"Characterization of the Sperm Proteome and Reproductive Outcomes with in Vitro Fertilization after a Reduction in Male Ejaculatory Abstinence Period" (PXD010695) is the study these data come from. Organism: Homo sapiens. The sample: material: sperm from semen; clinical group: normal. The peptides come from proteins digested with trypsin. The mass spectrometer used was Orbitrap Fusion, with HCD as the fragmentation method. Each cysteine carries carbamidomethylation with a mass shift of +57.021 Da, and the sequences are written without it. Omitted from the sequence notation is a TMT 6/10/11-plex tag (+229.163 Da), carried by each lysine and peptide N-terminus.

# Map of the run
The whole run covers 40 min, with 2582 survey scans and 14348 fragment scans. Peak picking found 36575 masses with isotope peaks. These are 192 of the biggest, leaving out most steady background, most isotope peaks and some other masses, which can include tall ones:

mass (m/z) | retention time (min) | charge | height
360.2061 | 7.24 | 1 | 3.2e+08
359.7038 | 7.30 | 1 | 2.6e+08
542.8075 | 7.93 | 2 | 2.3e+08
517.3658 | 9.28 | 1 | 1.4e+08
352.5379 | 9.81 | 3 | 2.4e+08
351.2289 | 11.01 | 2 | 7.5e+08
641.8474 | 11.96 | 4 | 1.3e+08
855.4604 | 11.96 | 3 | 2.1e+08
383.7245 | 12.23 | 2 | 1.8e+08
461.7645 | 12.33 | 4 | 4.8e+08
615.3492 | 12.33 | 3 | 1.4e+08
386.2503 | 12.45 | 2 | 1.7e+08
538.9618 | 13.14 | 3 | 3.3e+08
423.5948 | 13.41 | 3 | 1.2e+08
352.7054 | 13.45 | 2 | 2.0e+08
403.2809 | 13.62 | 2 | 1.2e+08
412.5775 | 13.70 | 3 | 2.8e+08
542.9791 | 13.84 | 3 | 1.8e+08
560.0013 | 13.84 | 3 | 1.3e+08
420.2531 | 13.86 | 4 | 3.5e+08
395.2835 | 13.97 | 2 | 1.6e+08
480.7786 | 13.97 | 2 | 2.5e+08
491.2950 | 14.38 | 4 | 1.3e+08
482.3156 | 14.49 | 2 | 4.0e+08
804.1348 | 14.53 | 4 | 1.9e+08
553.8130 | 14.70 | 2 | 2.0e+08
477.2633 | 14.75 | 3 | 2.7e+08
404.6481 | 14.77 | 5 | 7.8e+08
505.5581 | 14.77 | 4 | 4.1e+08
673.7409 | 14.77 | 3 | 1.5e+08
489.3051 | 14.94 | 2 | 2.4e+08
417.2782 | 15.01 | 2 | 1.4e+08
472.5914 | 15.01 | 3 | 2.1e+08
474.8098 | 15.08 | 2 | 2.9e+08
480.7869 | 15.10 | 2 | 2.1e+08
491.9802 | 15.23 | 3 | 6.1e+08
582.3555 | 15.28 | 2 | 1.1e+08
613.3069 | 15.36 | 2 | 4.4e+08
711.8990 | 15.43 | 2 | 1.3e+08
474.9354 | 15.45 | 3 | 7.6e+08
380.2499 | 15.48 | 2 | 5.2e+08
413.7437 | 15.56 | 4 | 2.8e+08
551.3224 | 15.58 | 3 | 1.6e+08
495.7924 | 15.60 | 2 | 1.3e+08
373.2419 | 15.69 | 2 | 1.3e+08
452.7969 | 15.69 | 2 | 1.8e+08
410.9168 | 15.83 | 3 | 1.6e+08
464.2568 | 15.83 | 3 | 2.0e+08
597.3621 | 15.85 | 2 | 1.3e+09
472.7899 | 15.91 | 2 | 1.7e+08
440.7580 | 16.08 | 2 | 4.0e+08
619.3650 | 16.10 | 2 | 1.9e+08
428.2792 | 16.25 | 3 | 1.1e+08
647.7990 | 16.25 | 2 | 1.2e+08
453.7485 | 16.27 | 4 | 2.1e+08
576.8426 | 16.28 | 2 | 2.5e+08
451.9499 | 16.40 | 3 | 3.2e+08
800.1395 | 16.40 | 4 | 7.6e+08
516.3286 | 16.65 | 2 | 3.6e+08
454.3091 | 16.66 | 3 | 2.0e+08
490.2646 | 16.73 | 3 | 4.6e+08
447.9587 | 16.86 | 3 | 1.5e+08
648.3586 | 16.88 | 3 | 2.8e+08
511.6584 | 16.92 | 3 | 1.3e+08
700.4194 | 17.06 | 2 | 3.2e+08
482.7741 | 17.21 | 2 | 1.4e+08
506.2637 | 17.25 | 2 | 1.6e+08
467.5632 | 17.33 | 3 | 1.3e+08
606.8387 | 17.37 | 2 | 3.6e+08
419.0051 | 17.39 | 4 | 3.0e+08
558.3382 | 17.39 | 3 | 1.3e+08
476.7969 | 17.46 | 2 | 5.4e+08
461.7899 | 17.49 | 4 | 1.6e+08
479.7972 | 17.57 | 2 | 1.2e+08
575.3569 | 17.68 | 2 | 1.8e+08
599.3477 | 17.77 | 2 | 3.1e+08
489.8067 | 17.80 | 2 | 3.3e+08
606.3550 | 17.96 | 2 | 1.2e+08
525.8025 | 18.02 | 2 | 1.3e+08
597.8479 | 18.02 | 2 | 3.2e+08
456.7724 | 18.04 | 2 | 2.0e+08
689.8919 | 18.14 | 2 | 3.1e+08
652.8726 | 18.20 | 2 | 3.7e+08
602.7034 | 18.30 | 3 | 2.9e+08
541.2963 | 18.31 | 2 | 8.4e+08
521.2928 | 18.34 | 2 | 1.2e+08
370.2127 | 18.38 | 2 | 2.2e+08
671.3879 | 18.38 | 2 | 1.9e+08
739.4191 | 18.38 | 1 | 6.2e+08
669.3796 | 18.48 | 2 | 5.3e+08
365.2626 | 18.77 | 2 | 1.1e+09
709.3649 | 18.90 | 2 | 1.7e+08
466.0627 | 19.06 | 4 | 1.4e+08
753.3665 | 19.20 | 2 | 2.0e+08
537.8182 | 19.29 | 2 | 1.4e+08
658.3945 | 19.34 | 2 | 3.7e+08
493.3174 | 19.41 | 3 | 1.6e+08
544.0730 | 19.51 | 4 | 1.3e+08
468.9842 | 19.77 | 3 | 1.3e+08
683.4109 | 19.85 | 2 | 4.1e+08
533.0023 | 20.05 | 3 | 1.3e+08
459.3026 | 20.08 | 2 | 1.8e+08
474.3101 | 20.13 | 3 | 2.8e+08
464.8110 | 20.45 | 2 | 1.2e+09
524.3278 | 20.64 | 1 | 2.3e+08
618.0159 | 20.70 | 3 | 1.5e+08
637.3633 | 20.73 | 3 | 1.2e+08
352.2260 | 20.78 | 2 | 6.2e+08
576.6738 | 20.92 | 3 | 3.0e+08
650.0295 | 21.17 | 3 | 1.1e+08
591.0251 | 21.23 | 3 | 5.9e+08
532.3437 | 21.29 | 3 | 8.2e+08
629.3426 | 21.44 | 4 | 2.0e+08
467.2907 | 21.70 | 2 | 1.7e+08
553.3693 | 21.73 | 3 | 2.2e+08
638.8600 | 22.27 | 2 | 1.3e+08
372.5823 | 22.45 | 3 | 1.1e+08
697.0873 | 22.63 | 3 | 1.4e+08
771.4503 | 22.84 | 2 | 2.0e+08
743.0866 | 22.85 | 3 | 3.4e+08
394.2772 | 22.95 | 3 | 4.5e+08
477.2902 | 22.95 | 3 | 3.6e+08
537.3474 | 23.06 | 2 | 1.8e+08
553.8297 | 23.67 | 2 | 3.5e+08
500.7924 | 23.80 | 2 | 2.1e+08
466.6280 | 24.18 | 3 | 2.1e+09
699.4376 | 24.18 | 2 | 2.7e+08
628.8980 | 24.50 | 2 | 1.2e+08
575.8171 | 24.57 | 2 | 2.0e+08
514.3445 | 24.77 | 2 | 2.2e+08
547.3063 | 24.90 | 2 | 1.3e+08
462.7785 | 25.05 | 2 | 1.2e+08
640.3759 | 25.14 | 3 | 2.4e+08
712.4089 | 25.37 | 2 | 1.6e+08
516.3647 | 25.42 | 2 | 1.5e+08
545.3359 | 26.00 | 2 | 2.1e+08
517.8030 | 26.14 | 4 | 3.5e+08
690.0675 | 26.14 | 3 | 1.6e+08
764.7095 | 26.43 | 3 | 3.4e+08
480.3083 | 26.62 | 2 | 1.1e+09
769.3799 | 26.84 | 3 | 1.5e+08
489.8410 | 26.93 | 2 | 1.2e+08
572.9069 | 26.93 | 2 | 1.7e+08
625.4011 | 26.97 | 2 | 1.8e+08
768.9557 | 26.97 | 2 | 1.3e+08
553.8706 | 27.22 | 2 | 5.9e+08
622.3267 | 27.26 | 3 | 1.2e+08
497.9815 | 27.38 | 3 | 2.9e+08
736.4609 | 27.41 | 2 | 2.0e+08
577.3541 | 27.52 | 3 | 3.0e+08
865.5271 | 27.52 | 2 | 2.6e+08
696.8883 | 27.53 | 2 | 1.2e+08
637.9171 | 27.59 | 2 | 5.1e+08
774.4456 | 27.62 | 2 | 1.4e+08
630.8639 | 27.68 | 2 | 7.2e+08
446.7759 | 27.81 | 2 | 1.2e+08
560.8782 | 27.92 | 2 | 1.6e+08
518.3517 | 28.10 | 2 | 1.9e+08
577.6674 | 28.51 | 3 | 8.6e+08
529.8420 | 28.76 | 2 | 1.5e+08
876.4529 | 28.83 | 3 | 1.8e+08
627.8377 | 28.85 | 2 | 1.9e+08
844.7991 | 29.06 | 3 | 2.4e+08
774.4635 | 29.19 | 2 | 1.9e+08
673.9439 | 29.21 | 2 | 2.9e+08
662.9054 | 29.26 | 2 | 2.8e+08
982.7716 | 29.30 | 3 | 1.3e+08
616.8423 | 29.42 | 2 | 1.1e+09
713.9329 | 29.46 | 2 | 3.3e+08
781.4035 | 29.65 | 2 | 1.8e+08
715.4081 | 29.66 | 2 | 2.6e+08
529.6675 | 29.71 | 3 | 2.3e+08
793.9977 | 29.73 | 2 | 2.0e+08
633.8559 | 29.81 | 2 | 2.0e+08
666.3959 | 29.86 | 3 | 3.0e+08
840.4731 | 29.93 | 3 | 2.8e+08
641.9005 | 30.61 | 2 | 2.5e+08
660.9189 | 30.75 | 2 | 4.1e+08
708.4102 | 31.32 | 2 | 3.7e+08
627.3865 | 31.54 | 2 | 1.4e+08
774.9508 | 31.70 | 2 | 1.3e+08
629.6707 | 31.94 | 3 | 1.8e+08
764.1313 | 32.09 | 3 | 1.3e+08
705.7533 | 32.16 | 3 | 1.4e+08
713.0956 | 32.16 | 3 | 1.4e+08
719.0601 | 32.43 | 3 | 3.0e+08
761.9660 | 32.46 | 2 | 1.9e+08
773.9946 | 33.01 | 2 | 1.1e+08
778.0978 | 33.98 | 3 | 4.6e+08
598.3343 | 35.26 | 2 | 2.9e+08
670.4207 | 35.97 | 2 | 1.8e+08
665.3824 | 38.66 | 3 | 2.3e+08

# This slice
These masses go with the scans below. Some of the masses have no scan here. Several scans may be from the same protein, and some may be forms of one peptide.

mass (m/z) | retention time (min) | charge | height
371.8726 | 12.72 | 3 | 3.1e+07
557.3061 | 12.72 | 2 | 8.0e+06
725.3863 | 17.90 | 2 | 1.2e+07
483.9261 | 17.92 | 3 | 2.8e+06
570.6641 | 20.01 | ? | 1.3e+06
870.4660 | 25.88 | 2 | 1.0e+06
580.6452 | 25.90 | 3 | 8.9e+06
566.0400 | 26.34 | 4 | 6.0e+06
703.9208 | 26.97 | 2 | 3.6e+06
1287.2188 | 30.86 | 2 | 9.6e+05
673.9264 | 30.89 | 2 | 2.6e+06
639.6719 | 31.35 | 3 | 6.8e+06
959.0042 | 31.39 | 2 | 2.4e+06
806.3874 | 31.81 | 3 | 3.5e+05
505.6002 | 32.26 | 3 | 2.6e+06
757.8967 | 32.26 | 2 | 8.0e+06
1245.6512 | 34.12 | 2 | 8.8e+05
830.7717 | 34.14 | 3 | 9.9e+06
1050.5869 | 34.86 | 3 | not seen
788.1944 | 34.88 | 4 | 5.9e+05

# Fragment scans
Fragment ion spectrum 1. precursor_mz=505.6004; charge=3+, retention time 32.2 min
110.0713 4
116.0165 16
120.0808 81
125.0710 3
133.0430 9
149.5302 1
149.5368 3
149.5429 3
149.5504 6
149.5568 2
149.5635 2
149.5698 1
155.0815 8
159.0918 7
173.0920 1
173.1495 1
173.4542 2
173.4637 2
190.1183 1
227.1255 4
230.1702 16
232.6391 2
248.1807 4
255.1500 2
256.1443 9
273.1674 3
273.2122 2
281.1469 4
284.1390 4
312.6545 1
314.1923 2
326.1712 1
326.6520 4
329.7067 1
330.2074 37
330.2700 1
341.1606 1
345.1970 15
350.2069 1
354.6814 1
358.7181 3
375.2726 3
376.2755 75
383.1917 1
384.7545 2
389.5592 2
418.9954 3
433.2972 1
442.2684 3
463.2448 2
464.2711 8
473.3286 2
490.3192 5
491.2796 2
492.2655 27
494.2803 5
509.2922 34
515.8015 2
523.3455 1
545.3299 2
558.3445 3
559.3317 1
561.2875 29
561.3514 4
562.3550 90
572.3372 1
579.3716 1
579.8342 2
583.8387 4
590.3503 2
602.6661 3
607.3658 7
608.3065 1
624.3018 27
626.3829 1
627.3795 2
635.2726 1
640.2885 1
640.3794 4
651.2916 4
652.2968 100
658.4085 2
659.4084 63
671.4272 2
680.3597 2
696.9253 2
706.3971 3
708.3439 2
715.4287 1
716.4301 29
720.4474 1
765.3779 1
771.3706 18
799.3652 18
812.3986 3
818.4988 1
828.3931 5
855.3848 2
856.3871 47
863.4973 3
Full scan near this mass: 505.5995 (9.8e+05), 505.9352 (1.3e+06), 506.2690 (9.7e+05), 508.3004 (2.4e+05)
Best candidate: DFCFGPWK
Estimated probability: 0.99
Source protein: TIP41-like protein (TIPRL, O75663)
Marked peaks: 120.0808 (imm. F) | 133.0430 (imm. C(cam)) | 155.0815 (GP internal) | 159.0918 (imm. W) | 230.1702 (intact tag) | 256.1443 (PW-CO internal) | 273.1674 (y2-NH3++) | 284.1390 (PW internal) | 330.2074 (y3++) | 341.1606 (GPW internal) | 345.1970 (b1) | 350.2069 (y4-NH3++) | 358.7181 (y4++) | 376.2755 (y1) | 464.2711 (a2) | 492.2655 (b2) | 545.3299 (y2-NH3) | 562.3550 (y2) | 624.3018 (a3) | 652.2968 (b3) | 659.4084 (y3) | 716.4301 (y4) | 771.3706 (a4) | 799.3652 (b4) | 828.3931 (a5) | 856.3871 (b5) | 863.4973 (y5)

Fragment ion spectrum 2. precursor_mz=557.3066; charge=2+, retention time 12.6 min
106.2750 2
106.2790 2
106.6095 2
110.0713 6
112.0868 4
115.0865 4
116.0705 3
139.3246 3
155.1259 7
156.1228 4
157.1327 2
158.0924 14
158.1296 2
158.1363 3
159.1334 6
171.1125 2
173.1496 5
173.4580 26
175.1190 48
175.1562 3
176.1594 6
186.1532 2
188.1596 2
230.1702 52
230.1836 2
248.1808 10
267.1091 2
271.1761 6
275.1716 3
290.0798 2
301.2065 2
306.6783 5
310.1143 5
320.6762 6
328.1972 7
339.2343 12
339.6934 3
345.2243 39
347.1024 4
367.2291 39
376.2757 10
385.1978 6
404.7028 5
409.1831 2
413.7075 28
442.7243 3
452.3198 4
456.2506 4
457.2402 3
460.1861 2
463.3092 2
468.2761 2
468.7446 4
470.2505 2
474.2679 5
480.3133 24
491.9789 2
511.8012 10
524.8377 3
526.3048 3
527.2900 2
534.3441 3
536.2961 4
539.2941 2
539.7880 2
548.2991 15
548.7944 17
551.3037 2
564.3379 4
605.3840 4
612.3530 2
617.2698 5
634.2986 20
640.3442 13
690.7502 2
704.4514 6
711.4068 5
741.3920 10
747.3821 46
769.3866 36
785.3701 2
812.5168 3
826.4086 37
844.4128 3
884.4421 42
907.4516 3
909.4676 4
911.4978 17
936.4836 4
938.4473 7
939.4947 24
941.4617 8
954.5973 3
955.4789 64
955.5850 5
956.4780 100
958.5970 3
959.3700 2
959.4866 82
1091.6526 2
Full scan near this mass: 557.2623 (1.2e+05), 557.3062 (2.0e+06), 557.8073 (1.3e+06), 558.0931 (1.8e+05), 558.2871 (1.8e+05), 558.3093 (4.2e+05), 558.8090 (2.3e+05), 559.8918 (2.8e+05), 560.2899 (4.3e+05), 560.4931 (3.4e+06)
Best candidate: HICEGLR
Estimated probability: 0.99
Source protein: Carboxypeptidase Z (CPZ, Q66K79)
Marked peaks: 110.0713 (imm. H) | 112.0868 (imm. R-NH3) | 158.0924 (y1-NH3) | 171.1125 (GL internal) | 175.1190 (y1) | 230.1702 (intact tag) | 271.1761 (y2-NH3) | 290.0798 (CE internal) | 328.1972 (y3-NH3) | 339.2343 (a1) | 345.2243 (y3) | 347.1024 (CEG internal) | 367.2291 (b1) | 385.1978 (b4++) | 404.7028 (b5-H2O++) | 413.7075 (b5++) | 452.3198 (a2) | 457.2402 (y4-NH3) | 460.1861 (ICEG internal) | 470.2505 (b6++) | 474.2679 (y4) | 480.3133 (b2) | 548.2991 (p-H2O++) | 548.7944 (p-NH3++) | 612.3530 (a3) | 617.2698 (y5-NH3) | 634.2986 (y5) | 640.3442 (b3) | 741.3920 (a4) | 747.3821 (y6) | 769.3866 (b4) | 826.4086 (b5) | 911.4978 (a6) | 939.4947 (b6)

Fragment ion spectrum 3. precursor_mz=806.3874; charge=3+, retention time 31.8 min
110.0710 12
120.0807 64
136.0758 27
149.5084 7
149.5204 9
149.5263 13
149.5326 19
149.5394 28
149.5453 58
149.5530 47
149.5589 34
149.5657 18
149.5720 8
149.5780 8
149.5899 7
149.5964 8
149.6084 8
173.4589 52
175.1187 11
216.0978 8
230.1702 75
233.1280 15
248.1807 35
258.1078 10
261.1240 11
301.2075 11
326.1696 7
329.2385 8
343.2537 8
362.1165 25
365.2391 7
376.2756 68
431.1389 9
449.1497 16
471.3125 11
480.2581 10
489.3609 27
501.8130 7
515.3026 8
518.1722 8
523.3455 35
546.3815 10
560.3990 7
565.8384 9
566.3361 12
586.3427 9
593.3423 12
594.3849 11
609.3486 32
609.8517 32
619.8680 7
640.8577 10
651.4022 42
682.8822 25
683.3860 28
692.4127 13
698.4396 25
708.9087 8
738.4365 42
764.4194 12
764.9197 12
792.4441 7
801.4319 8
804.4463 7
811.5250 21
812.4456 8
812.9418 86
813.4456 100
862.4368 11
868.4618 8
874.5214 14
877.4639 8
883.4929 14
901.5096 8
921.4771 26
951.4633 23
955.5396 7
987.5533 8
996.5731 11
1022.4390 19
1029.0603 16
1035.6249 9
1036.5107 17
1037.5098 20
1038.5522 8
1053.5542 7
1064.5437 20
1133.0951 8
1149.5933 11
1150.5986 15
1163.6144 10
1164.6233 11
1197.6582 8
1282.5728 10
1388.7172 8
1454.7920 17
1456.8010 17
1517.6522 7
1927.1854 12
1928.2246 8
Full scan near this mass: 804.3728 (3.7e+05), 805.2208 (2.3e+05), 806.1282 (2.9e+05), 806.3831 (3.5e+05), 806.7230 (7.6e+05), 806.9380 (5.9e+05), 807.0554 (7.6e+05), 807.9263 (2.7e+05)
Best candidate: unknown

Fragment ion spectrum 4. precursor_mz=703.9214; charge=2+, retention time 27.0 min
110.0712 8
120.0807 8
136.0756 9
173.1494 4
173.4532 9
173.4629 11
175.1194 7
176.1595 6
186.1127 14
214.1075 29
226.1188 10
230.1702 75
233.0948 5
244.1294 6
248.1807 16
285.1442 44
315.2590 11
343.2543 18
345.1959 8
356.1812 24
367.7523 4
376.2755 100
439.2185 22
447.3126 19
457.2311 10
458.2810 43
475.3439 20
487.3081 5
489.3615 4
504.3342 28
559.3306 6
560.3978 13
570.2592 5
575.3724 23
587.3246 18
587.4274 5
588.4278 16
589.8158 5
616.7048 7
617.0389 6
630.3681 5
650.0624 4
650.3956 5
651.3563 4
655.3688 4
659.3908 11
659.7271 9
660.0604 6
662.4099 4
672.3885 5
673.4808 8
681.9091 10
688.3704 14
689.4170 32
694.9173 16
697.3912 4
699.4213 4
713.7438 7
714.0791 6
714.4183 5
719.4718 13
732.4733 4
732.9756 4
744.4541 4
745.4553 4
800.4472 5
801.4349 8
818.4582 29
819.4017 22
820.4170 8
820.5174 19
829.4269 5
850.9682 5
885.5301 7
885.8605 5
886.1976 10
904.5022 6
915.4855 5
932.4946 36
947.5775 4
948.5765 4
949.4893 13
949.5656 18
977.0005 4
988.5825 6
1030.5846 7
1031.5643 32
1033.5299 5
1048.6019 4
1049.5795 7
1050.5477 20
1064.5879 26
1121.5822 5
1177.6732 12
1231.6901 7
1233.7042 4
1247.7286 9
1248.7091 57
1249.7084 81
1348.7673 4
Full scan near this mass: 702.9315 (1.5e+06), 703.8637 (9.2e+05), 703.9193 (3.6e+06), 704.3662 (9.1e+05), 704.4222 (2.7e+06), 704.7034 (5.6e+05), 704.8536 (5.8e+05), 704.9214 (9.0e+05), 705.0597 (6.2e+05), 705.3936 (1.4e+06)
Best candidate: LDETMLVK
Estimated probability: 0.99
Source protein: Neurofibromin (NF1, P21359)
Marked peaks: 230.1702 (intact tag) | 315.2590 (a1) | 343.2543 (b1) | 376.2755 (y1) | 458.2810 (b2) | 475.3439 (y2) | 559.3306 (a3) | 587.3246 (b3) | 588.4278 (y3) | 688.3704 (b4) | 694.9173 (p-H2O++) | 719.4718 (y4) | 820.5174 (y5) | 904.5022 (a6) | 932.4946 (b6) | 949.5656 (y6) | 1031.5643 (b7) | 1064.5879 (y7)

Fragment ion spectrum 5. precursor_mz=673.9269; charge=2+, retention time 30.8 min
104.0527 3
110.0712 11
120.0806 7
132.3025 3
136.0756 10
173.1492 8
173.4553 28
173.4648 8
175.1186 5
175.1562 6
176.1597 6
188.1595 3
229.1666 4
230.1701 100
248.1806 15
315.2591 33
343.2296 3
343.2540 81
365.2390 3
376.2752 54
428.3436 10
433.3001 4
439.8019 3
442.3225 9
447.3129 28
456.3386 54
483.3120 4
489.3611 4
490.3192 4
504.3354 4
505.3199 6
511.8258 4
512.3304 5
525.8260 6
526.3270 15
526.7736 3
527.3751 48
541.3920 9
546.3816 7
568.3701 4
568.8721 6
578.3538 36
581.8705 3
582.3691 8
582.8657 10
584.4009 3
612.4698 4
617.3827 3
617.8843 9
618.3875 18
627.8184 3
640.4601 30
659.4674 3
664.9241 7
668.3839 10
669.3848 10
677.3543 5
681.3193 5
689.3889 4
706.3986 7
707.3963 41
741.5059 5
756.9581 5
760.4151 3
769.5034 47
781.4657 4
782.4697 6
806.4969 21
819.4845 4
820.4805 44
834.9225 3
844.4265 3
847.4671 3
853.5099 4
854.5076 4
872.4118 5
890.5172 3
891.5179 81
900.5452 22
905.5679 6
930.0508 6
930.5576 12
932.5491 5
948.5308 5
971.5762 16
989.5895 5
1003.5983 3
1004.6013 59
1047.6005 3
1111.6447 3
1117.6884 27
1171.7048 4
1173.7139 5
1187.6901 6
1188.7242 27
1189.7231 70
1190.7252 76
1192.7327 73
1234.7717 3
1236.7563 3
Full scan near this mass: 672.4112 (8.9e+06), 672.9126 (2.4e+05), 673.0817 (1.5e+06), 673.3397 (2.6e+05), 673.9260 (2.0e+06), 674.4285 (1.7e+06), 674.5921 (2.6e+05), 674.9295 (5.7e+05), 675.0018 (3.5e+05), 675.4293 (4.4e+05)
Best candidate: LIALEMAK
Estimated probability: 0.99
Source protein: Ethanolamine kinase 2 (ETNK2, Q9NVF9)
Marked peaks: 104.0527 (imm. M) | 230.1701 (intact tag) | 315.2591 (a1) | 343.2540 (b1) | 376.2752 (y1) | 428.3436 (a2) | 447.3129 (y2) | 456.3386 (b2) | 527.3751 (b3) | 578.3538 (y3) | 640.4601 (b4) | 664.9241 (p-H2O++) | 689.3889 (y4-H2O) | 707.3963 (y4) | 741.5059 (a5) | 769.5034 (b5) | 820.4805 (y5) | 891.5179 (y6) | 900.5452 (b6) | 971.5762 (b7) | 1004.6013 (y7)

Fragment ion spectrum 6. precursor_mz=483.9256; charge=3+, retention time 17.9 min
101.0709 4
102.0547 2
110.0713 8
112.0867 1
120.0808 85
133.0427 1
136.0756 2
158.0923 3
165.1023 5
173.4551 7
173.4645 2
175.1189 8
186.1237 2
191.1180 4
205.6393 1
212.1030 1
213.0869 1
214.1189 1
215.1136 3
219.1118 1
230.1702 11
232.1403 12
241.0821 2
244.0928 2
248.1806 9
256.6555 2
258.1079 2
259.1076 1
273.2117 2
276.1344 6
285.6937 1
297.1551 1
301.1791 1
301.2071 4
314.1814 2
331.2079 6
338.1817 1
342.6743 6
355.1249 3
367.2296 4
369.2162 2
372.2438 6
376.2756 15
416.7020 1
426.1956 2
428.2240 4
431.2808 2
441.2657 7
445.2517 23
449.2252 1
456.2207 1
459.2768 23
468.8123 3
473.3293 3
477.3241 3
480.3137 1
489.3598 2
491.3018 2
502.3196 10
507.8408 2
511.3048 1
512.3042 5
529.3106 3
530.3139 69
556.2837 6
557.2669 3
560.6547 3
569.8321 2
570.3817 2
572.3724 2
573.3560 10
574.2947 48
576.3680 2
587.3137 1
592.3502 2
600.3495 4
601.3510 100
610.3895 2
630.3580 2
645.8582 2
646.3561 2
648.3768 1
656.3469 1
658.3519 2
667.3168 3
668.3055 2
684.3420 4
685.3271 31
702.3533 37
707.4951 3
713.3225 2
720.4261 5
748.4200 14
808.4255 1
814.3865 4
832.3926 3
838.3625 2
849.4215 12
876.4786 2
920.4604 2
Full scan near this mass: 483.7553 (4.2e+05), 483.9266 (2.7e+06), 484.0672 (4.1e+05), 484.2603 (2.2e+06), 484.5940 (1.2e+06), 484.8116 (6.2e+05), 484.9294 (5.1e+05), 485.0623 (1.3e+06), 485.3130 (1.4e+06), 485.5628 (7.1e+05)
Best candidate: AASAAFQENVGR
Estimated probability: 0.99
Source protein: Tubulin-specific chaperone D (TBCD, Q9BTW9)
Marked peaks: 101.0709 (imm. Q) | 102.0547 (imm. E) | 112.0867 (imm. R-NH3) | 120.0808 (imm. F) | 158.0923 (y1-NH3) | 175.1189 (y1) | 186.1237 (NV-CO internal) | 191.1180 (AF-CO internal) | 214.1189 (NV internal) | 215.1136 (y2-NH3) | 219.1118 (AF internal) | 230.1702 (intact tag) | 232.1403 (y2) | 244.0928 (EN internal) | 258.1079 (QE internal) | 273.2117 (a1) | 276.1344 (FQ internal) | 301.2071 (b1) | 314.1814 (y3-NH3) | 331.2079 (y3) | 342.6743 (y6-H2O++) | 372.2438 (b2) | 416.7020 (y7-NH3++) | 428.2240 (y4-NH3) | 431.2808 (a3) | 441.2657 (b3-H2O) | 445.2517 (y4) | 459.2768 (b3) | 502.3196 (a4) | 512.3042 (b4-H2O) | 530.3139 (b4) | 556.2837 (y5-H2O) | 557.2669 (y5-NH3) | 573.3560 (a5) | 574.2947 (y5) | 601.3510 (b5) | 684.3420 (y6-H2O) | 685.3271 (y6-NH3) | 702.3533 (y6) | 720.4261 (a6) | 748.4200 (b6) | 832.3926 (y7-NH3) | 849.4215 (y7) | 876.4786 (b7) | 920.4604 (y8)

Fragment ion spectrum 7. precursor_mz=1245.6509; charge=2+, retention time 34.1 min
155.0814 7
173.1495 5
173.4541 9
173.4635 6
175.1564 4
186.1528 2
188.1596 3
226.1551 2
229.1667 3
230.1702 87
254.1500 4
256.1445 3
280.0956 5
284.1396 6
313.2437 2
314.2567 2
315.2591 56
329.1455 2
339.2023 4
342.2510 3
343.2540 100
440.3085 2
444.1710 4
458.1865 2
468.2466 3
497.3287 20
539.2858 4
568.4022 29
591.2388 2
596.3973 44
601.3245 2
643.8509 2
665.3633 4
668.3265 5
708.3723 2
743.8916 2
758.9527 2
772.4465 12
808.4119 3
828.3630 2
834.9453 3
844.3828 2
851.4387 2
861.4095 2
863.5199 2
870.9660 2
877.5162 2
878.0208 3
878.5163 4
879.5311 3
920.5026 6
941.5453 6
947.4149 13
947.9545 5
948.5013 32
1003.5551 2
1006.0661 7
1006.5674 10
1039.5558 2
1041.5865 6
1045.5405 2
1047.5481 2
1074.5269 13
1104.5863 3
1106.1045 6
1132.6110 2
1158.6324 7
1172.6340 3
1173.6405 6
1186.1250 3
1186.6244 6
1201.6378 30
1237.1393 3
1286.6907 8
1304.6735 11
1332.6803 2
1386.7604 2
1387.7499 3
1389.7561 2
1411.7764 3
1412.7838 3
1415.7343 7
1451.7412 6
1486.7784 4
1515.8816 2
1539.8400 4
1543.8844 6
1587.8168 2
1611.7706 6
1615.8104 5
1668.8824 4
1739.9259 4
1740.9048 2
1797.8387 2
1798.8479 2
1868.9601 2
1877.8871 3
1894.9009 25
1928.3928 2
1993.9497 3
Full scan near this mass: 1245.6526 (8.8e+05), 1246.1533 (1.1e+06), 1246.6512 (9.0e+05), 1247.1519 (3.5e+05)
Best candidate: IPGVPWCFKPLQEAECT
Estimated probability: 0.99
Source protein: Trefoil factor 3 (TFF3, Q07654)
Marked peaks: 155.0814 (PG internal) | 230.1702 (intact tag) | 254.1500 (PGV internal) | 256.1445 (PW-CO internal) | 280.0956 (y2) | 284.1396 (PW internal) | 315.2591 (a1) | 329.1455 (QEA internal) | 339.2023 (PLQ internal) | 343.2540 (b1) | 440.3085 (b2) | 444.1710 (PWC internal) | 458.1865 (QEAE internal) | 468.2466 (PLQE internal) | 497.3287 (b3) | 539.2858 (PLQEA internal) | 568.4022 (a4) | 591.2388 (PWCF internal) | 596.3973 (b4) | 665.3633 (CFK internal) | 668.3265 (PLQEAE internal) | 772.4465 (b9++) | 851.4387 (WCFK internal) | 877.5162 (b11++) | 878.0208 (b11++ M+1) | 878.5163 (b11++ M+2) | 879.5311 (b6) | 941.5453 (b12++) | 947.4149 (y8) | 947.9545 (y13++) | 948.5013 (PWCFK internal) | 1006.0661 (b13++) | 1006.5674 (b13++ M+1) | 1039.5558 (b7) | 1041.5865 (b14++) | 1074.5269 (y16++) | 1106.1045 (b15++) | 1158.6324 (a8) | 1186.1250 (b16++) | 1186.6244 (b8) | 1237.1393 (p-NH3++) | 1304.6735 (y9) | 1451.7412 (y10) | 1515.8816 (a9) | 1543.8844 (b9) | 1611.7706 (y11) | 1797.8387 (y12) | 1798.8479 (y12 M+1) | 1877.8871 (y13-NH3) | 1894.9009 (y13)

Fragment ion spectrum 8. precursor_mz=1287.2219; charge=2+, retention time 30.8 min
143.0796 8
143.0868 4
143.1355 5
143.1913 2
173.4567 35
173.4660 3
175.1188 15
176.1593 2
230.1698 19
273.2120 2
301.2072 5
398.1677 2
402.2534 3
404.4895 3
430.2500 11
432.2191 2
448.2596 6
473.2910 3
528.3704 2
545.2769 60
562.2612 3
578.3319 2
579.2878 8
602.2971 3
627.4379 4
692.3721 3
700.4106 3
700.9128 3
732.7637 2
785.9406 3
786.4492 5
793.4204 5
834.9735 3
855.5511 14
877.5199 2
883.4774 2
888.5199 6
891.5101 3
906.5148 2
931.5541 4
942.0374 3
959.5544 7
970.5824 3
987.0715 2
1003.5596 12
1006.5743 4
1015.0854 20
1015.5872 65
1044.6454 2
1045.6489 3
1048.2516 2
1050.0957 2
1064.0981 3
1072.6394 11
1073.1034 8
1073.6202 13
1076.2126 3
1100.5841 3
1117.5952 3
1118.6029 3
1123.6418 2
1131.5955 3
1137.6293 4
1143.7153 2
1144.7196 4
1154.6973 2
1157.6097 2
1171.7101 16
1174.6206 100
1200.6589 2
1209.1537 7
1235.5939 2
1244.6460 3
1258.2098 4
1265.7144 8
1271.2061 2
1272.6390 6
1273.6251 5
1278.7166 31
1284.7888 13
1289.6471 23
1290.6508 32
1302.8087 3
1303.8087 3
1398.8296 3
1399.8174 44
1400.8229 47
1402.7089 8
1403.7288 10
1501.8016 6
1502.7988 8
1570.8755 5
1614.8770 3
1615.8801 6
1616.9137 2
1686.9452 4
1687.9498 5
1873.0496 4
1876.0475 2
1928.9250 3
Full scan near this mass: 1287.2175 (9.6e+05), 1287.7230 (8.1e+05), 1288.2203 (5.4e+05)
Best candidate: unidentified

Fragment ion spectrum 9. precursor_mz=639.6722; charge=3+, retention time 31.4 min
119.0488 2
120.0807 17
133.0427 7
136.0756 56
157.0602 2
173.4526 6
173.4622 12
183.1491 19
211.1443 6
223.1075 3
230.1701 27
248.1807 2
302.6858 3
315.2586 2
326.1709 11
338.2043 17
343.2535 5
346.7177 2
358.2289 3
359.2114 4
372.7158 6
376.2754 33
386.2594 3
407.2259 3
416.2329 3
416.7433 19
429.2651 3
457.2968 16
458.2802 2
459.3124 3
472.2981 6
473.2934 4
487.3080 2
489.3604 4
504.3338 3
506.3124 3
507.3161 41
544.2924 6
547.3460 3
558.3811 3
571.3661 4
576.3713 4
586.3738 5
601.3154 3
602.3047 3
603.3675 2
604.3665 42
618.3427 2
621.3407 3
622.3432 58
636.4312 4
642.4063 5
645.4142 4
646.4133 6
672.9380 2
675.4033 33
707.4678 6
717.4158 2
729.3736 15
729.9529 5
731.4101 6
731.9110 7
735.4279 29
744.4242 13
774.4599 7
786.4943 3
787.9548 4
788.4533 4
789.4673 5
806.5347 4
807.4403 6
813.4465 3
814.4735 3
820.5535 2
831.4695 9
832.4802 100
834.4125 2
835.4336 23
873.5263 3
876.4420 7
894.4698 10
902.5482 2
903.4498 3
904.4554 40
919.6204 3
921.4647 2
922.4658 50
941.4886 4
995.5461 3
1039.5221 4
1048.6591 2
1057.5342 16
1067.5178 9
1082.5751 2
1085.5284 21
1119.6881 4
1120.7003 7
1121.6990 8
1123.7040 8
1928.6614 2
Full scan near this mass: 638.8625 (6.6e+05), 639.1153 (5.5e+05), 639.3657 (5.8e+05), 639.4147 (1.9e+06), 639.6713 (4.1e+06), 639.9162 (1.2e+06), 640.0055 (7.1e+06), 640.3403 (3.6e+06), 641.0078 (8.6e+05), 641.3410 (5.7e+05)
Best candidate: INFACSYPLDMK
Estimated probability: 0.99
Source protein: Uromodulin (UMOD, P07911)
Marked peaks: 120.0807 (imm. F) | 133.0427 (imm. C(cam)) | 136.0756 (imm. Y) | 183.1491 (PL-CO internal) | 211.1443 (PL internal) | 230.1701 (intact tag) | 315.2586 (a1) | 326.1709 (PLD internal) | 343.2535 (b1) | 359.2114 (y4-H2O++) | 376.2754 (y1) | 416.7433 (y5++) | 457.2968 (b2) | 507.3161 (y2) | 576.3713 (a3) | 604.3665 (b3) | 622.3432 (y3) | 675.4033 (b4) | 717.4158 (y4-H2O) | 735.4279 (y4) | 807.4403 (a5) | 814.4735 (y5-H2O) | 832.4802 (y5) | 835.4336 (b5) | 894.4698 (a6) | 904.4554 (b6-H2O) | 922.4658 (b6) | 995.5461 (y6) | 1057.5342 (a7) | 1067.5178 (b7-H2O) | 1082.5751 (y7) | 1085.5284 (b7)
Another precursor seems to contribute: DIIFAIK (2+), giving 458.2802 (b2) | 489.3604 (y2) | 571.3661 (b3) | 707.4678 (y4) | 789.4673 (b5) | 820.5535 (y5)

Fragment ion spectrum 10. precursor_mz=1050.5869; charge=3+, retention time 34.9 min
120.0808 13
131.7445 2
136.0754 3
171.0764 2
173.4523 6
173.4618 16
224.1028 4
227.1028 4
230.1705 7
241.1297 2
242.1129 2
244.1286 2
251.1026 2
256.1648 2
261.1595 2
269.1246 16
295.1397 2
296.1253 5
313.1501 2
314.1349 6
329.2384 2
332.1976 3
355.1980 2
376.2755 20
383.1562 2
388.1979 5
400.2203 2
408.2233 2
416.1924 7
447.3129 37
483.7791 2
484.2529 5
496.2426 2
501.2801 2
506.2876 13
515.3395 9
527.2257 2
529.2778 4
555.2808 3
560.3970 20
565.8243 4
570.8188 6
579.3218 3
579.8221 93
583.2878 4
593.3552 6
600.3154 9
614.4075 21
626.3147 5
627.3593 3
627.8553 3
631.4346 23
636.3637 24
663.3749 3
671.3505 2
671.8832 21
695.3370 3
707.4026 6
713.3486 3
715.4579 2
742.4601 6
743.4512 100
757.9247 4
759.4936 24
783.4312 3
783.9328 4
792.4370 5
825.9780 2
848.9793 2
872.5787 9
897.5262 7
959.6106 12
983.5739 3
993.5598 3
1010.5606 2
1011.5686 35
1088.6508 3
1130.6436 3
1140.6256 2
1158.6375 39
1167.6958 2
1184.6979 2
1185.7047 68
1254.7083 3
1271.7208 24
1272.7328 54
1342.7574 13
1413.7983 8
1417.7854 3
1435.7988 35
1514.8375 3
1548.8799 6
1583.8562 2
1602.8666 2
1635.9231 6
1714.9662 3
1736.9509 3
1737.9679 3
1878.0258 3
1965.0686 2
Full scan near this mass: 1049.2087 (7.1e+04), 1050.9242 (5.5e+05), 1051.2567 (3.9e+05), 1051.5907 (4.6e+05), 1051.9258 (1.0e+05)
Best candidate: VSVVEPGNFIAATSLYSPESIQAIAK
Estimated probability: 0.99
Source protein: D-beta-hydroxybutyrate dehydrogenase, mitochondrial (BDH1, Q02338)
Marked peaks: 120.0808 (imm. F) | 136.0754 (imm. Y) | 227.1028 (EP internal) | 230.1705 (intact tag) | 244.1286 (AAT internal) | 251.1026 (YS internal) | 256.1648 (IAA internal) | 261.1595 (FI internal) | 269.1246 (PGN internal) | 296.1253 (SPE-H2O internal) | 314.1349 (SPE internal) | 329.2384 (b1) | 332.1976 (FIA internal) | 376.2755 (y1) | 400.2203 (SIQA internal) | 416.1924 (PGNF internal) | 447.3129 (y2) | 515.3395 (b3) | 529.2778 (PGNFI internal) | 555.2808 (PESIQ internal) | 560.3970 (y3) | 593.3552 (y9++) | 600.3154 (PGNFIA internal) | 614.4075 (b4) | 626.3147 (PESIQA internal) | 631.4346 (y4) | 715.4579 (a5) | 742.4601 (y5-NH3) | 743.4512 (b5) | 759.4936 (y5) | 872.5787 (y6) | 897.5262 (b7) | 959.6106 (y7) | 983.5739 (a8) | 993.5598 (b8-H2O) | 1011.5686 (b8) | 1088.6508 (y8) | 1130.6436 (a9) | 1140.6256 (b9-H2O) | 1158.6375 (b9) | 1167.6958 (y9-H2O) | 1185.7047 (y9) | 1271.7208 (b10) | 1272.7328 (y10) | 1342.7574 (b11) | 1413.7983 (b12) | 1417.7854 (y11-H2O) | 1435.7988 (y11) | 1514.8375 (b13) | 1548.8799 (y12) | 1583.8562 (b14-H2O) | 1635.9231 (y13) | 1714.9662 (b15) | 1736.9509 (y14) | 1737.9679 (y14 M+1) | 1878.0258 (b16) | 1965.0686 (b17)

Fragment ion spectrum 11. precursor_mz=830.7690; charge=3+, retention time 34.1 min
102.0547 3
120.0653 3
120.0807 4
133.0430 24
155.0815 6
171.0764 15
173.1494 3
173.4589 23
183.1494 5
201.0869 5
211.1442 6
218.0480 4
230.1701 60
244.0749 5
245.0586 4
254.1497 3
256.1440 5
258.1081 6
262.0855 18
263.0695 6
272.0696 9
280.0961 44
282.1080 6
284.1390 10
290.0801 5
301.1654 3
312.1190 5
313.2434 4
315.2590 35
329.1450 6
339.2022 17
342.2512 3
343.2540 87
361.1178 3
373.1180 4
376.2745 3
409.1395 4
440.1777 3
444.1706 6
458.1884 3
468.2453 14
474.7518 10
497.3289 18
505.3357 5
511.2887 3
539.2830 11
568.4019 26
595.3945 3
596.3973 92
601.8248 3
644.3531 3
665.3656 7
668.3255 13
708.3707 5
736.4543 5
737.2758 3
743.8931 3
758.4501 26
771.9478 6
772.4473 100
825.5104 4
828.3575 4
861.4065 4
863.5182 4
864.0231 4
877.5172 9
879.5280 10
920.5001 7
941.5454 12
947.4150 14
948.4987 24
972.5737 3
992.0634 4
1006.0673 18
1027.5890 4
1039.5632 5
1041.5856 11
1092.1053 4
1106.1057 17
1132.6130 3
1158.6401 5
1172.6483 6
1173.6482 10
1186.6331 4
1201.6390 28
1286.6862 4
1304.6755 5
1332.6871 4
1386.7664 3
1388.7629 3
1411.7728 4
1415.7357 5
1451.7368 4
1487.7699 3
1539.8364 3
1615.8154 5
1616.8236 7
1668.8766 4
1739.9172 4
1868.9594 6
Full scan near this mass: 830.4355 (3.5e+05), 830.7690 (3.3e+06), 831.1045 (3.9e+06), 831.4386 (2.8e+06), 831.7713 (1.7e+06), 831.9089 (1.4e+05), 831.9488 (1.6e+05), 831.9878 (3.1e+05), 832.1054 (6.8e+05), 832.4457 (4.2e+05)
Same neutral mass as scan 7, at another charge and at about the same time. The peaks in common include that scan's b12++, b13++, b14++, b15++, y2, y8, y9 and y10.
Best candidate: IPGVPWCFKPLQEAECT
Estimated probability: 0.99
Source protein: Trefoil factor 3 (TFF3, Q07654)
Marked peaks: 102.0547 (y1-H2O) | 120.0653 (y1) | 120.0807 (imm. F) | 133.0430 (imm. C(cam)) | 155.0815 (PG internal) | 183.1494 (PL-CO internal) | 201.0869 (EA internal) | 211.1442 (PL internal) | 230.1701 (intact tag) | 254.1497 (PGV internal) | 256.1440 (PW-CO internal) | 258.1081 (QE internal) | 262.0855 (y2-H2O) | 272.0696 (EC-H2O internal) | 280.0961 (y2) | 284.1390 (PW internal) | 290.0801 (EC internal) | 315.2590 (a1) | 329.1450 (QEA internal) | 339.2022 (PLQ internal) | 343.2540 (b1) | 361.1178 (AEC internal) | 409.1395 (y3) | 444.1706 (PWC internal) | 458.1884 (QEAE internal) | 468.2453 (PLQE internal) | 497.3289 (b3) | 505.3357 (FK internal) | 539.2830 (PLQEA internal) | 568.4019 (a4) | 596.3973 (b4) | 665.3656 (CFK internal) | 668.3255 (PLQEAE internal) | 737.2758 (y6) | 772.4473 (b9++) | 877.5172 (b11++) | 879.5280 (b6) | 941.5454 (b12++) | 947.4150 (y8) | 948.4987 (PWCFK internal) | 1006.0673 (b13++) | 1039.5632 (b7) | 1041.5856 (b14++) | 1106.1057 (b15++) | 1158.6401 (a8) | 1186.6331 (b8) | 1304.6755 (y9) | 1451.7368 (y10)

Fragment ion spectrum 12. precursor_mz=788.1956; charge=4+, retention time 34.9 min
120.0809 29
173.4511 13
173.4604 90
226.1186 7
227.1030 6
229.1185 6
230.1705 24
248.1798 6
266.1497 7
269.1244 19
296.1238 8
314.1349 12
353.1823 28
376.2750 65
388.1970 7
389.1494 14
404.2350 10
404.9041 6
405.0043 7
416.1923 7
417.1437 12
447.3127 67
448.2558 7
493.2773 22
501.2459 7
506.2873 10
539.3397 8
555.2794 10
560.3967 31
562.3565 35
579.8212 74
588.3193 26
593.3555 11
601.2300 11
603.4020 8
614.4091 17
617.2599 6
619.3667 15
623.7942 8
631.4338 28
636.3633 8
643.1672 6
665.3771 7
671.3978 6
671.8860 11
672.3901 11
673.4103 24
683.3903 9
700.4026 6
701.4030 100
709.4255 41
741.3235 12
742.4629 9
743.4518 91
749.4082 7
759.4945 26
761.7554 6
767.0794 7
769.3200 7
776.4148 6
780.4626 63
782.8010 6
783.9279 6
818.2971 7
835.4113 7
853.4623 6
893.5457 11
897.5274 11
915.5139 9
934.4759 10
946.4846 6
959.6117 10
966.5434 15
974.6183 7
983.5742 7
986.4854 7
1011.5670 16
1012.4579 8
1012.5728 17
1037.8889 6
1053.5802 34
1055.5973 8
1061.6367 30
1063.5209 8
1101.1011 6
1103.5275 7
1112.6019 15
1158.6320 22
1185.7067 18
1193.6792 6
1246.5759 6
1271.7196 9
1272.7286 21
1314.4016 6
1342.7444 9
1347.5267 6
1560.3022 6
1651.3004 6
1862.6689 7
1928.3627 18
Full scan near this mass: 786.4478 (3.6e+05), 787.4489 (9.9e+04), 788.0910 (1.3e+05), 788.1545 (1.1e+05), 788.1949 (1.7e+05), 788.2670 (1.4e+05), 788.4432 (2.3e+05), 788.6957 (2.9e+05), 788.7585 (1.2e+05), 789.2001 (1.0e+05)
The same neutral mass as scan 10, at another charge and at about the same time. Recurring here: that scan's y2, y3, y4, y5, y7, y9, y9++ and y10.
Best candidate: VSVVEPGNFIAATSLYSPESIQAIAK
Estimated probability: 0.99
Source protein: D-beta-hydroxybutyrate dehydrogenase, mitochondrial (BDH1, Q02338)
Marked peaks: 120.0809 (imm. F) | 230.1705 (intact tag) | 269.1244 (PGN internal) | 296.1238 (SPE-H2O internal) | 314.1349 (SPE internal) | 376.2750 (y1) | 416.1923 (PGNF internal) | 447.3127 (y2) | 555.2794 (PESIQ internal) | 560.3967 (y3) | 593.3555 (y9++) | 614.4091 (b4) | 631.4338 (y4) | 742.4629 (y5-NH3) | 743.4518 (b5) | 759.4945 (y5) | 783.9279 (p-NH3++++) | 897.5274 (b7) | 959.6117 (y7) | 983.5742 (a8) | 1011.5670 (b8) | 1012.5728 (b8 M+1) | 1158.6320 (b9) | 1185.7067 (y9) | 1271.7196 (b10) | 1272.7286 (y10) | 1342.7444 (b11)

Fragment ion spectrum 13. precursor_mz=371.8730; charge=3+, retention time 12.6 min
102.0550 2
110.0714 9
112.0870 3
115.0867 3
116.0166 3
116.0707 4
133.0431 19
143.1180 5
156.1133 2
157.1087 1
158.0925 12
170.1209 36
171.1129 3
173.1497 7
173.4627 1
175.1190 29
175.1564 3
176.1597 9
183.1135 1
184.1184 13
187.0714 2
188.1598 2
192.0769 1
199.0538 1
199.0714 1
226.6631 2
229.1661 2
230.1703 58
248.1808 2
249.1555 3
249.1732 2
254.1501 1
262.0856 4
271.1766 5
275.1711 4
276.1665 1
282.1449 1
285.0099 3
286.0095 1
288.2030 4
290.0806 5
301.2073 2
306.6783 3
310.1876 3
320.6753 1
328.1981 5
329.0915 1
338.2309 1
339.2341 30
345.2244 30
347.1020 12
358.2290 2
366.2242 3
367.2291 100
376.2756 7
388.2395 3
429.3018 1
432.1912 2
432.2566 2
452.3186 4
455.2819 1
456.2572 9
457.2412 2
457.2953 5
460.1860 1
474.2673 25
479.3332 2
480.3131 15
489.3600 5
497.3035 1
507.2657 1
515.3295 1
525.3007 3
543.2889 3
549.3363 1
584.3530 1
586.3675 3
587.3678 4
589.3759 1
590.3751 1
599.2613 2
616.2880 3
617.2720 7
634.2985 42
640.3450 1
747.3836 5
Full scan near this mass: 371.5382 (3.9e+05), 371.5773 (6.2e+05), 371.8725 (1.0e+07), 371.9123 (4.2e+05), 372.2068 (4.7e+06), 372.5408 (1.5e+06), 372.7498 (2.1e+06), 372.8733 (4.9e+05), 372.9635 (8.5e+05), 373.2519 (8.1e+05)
Same neutral mass as scan 2, at another charge and at about the same time. Shared peaks include scan 2's b1, b2, b3, y1, y3, y4, y5 and y6.
Best candidate: HICEGLR
Estimated probability: 0.99
Source protein: Carboxypeptidase Z (CPZ, Q66K79)
Marked peaks: 102.0550 (imm. E) | 110.0714 (imm. H) | 112.0870 (imm. R-NH3) | 133.0431 (imm. C(cam)) | 143.1180 (GL-CO internal) | 157.1087 (y1-H2O) | 158.0925 (y1-NH3) | 171.1129 (GL internal) | 175.1190 (y1) | 184.1184 (b1++) | 187.0714 (EG internal) | 230.1703 (intact tag) | 262.0856 (CE-CO internal) | 271.1766 (y2-NH3) | 288.2030 (y2) | 290.0806 (CE internal) | 320.6753 (b3++) | 328.1981 (y3-NH3) | 329.0915 (CEG-H2O internal) | 339.2341 (a1) | 345.2244 (y3) | 347.1020 (CEG internal) | 367.2291 (b1) | 452.3186 (a2) | 456.2572 (y4-H2O) | 457.2412 (y4-NH3) | 460.1860 (ICEG internal) | 474.2673 (y4) | 480.3131 (b2) | 616.2880 (y5-H2O) | 617.2720 (y5-NH3) | 634.2985 (y5) | 640.3450 (b3) | 747.3836 (y6)

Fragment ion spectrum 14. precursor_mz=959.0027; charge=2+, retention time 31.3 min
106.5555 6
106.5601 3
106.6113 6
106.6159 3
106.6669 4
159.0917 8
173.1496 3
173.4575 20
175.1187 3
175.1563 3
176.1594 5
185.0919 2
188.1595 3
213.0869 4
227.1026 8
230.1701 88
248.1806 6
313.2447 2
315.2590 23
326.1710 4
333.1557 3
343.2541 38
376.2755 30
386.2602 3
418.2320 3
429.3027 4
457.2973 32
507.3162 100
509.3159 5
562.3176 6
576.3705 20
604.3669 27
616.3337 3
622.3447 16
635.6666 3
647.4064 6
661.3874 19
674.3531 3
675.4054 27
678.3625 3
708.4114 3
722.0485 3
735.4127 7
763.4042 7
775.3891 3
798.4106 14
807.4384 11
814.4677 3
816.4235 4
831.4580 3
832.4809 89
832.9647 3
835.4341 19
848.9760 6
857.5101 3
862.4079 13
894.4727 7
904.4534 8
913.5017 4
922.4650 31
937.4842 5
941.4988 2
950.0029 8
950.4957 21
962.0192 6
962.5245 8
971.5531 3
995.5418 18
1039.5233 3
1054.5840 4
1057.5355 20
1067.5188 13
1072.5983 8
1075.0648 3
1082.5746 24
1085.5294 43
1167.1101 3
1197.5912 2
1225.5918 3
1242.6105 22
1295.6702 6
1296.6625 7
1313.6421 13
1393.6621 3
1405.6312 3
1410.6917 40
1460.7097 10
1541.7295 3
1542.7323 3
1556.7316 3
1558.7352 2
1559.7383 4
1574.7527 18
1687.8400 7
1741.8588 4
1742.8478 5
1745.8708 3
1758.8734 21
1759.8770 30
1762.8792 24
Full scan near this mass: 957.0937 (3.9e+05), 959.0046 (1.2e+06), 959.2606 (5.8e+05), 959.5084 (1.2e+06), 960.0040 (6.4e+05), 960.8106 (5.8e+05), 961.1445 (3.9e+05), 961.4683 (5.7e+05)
The same neutral mass as scan 9, at another charge and at about the same time. Recurring here: that scan's b6, b7, y1, y2, y3, y5, y6 and y7.
Best candidate: INFACSYPLDMK
Estimated probability: 0.99
Source protein: Uromodulin (UMOD, P07911)
Marked peaks: 230.1701 (intact tag) | 315.2590 (a1) | 326.1710 (PLD internal) | 333.1557 (NFA internal) | 343.2541 (b1) | 376.2755 (y1) | 429.3027 (a2) | 457.2973 (b2) | 507.3162 (y2) | 576.3705 (a3) | 604.3669 (b3) | 622.3447 (y3) | 647.4064 (a4) | 675.4054 (b4) | 807.4384 (a5) | 814.4677 (y5-H2O) | 832.4809 (y5) | 835.4341 (b5) | 894.4727 (a6) | 904.4534 (b6-H2O) | 922.4650 (b6) | 950.0029 (p-H2O++) | 950.4957 (p-NH3++) | 995.5418 (y6) | 1057.5355 (a7) | 1067.5188 (b7-H2O) | 1082.5746 (y7) | 1085.5294 (b7) | 1242.6105 (y8) | 1295.6702 (b9) | 1296.6625 (b9 M+1) | 1313.6421 (y9) | 1393.6621 (b10-NH3) | 1410.6917 (b10) | 1460.7097 (y10) | 1541.7295 (b11) | 1542.7323 (b11 M+1) | 1556.7316 (y11-H2O) | 1574.7527 (y11)

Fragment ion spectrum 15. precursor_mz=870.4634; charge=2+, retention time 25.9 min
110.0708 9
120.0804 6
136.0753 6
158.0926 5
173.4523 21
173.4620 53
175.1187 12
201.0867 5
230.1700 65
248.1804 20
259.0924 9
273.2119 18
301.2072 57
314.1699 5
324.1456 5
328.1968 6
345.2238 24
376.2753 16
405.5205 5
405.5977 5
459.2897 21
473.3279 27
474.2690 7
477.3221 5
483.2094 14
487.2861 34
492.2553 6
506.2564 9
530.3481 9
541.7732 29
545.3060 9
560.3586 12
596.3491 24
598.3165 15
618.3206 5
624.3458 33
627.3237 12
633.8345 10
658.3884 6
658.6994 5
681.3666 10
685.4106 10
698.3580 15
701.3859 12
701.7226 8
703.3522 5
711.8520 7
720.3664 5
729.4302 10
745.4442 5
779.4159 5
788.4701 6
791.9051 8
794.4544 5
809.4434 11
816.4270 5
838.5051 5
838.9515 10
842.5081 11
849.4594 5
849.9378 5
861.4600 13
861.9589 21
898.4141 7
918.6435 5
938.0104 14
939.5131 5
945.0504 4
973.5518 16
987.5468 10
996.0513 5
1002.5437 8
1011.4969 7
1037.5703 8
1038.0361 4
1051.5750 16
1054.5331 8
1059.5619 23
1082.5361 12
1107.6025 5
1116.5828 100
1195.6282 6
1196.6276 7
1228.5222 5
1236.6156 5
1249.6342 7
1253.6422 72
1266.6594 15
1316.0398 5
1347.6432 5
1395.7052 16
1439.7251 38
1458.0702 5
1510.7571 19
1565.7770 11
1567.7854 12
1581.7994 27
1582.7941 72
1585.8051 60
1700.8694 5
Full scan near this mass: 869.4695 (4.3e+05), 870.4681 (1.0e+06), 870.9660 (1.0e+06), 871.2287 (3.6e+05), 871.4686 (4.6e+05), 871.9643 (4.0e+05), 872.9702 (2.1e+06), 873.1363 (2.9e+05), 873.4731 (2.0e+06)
Best candidate: AWHGGCLALAELGR
Estimated probability: 0.99
Source protein: Tubulin-specific chaperone D (TBCD, Q9BTW9)
Marked peaks: 110.0708 (imm. H) | 158.0926 (y1-NH3) | 175.1187 (y1) | 201.0867 (AE internal) | 230.1700 (intact tag) | 273.2119 (a1) | 301.2072 (b1) | 314.1699 (LAE internal) | 324.1456 (WH internal) | 328.1968 (y3-NH3) | 345.2238 (y3) | 459.2897 (a2) | 474.2690 (y4) | 487.2861 (b2) | 506.2564 (b7++) | 541.7732 (b8++) | 545.3060 (y5) | 596.3491 (a3) | 598.3165 (b9++) | 618.3206 (y12-H2O++) | 624.3458 (b3) | 627.3237 (y12++) | 633.8345 (b10++) | 658.3884 (y6) | 681.3666 (b4) | 698.3580 (b11++) | 711.8520 (y13-NH3++) | 720.3664 (y13++) | 729.4302 (y7) | 842.5081 (y8) | 861.4600 (p-H2O++) | 861.9589 (p-NH3++) | 898.4141 (b6) | 1002.5437 (y9) | 1011.4969 (b7) | 1059.5619 (y10) | 1082.5361 (b8) | 1116.5828 (y11) | 1195.6282 (b9) | 1196.6276 (b9 M+1) | 1236.6156 (y12-NH3) | 1253.6422 (y12) | 1266.6594 (b10) | 1395.7052 (b11) | 1439.7251 (y13)

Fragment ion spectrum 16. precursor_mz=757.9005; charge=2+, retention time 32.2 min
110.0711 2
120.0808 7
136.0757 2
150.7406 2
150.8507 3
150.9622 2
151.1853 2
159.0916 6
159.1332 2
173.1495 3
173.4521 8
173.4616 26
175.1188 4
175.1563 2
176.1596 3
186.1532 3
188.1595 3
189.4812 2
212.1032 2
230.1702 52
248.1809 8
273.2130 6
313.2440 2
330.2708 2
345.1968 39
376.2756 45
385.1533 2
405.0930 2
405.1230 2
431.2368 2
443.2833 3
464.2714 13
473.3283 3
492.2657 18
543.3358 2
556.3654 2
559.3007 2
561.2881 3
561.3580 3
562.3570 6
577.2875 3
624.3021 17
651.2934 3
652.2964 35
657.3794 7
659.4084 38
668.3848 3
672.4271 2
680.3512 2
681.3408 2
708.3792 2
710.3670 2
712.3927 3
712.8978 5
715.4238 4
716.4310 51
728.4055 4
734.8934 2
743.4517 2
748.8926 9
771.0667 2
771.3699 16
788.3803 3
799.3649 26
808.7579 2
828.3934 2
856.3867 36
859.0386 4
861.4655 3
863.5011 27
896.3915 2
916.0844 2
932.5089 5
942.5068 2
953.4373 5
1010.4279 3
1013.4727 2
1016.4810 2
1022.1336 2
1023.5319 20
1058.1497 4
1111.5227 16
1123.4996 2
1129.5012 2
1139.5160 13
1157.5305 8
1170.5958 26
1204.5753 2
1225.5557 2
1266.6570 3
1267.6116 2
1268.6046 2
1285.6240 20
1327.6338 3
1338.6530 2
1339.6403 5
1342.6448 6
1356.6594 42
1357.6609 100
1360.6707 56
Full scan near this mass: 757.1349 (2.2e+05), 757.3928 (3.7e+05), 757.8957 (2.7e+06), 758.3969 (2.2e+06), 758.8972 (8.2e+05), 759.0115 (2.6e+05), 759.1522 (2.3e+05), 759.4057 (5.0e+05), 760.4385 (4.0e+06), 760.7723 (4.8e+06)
Same neutral mass as scan 1, at another charge and at about the same time. Shared peaks include that scan's b3, b4, b5, y1, y2, y3, y4 and y5.
Best candidate: DFCFGPWK
Estimated probability: 0.99
Source protein: TIP41-like protein (TIPRL, O75663)
Marked peaks: 120.0808 (imm. F) | 159.0916 (imm. W) | 230.1702 (intact tag) | 345.1968 (b1) | 376.2756 (y1) | 464.2714 (a2) | 492.2657 (b2) | 562.3570 (y2) | 577.2875 (y7-NH3++) | 624.3021 (a3) | 652.2964 (b3) | 659.4084 (y3) | 716.4310 (y4) | 748.8926 (p-H2O++) | 771.3699 (a4) | 799.3649 (b4) | 828.3934 (a5) | 856.3867 (b5) | 863.5011 (y5) | 953.4373 (b6) | 1023.5319 (y6) | 1111.5227 (a7) | 1139.5160 (b7) | 1170.5958 (y7)

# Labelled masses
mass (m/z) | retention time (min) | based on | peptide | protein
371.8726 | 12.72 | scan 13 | HICEGLR | CPZ
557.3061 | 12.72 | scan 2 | HICEGLR | CPZ
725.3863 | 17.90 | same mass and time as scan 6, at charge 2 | AASAAFQENVGR | TBCD
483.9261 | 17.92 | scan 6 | AASAAFQENVGR | TBCD
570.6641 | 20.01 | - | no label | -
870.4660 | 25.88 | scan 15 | AWHGGCLALAELGR | TBCD
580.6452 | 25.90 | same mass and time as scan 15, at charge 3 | AWHGGCLALAELGR | TBCD
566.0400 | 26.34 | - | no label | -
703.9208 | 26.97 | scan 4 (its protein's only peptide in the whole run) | LDETMLVK | NF1 (rests on one peptide)
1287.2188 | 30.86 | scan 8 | no label | -
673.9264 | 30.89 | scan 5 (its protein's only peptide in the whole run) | LIALEMAK | ETNK2 (rests on one peptide)
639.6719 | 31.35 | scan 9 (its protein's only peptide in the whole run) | INFACSYPLDMK | UMOD (rests on one peptide)
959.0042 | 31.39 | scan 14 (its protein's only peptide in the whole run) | INFACSYPLDMK | UMOD (rests on one peptide)
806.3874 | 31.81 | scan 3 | no label | -
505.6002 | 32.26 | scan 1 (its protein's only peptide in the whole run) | DFCFGPWK | TIPRL (rests on one peptide)
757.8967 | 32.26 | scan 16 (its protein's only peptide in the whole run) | DFCFGPWK | TIPRL (rests on one peptide)
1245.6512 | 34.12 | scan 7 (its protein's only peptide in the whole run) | IPGVPWCFKPLQEAECT | TFF3 (rests on one peptide)
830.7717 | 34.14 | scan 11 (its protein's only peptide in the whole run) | IPGVPWCFKPLQEAECT | TFF3 (rests on one peptide)
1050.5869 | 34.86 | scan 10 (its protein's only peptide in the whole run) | VSVVEPGNFIAATSLYSPESIQAIAK | BDH1 (rests on one peptide)
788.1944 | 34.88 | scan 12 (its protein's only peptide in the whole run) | VSVVEPGNFIAATSLYSPESIQAIAK | BDH1 (rests on one peptide)

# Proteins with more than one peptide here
- Scans 6 and 15: 2 peptides of Tubulin-specific chaperone D (TBCD, Q9BTW9). These scans cover residues 415-428 and 509-520 of its 1192 residues.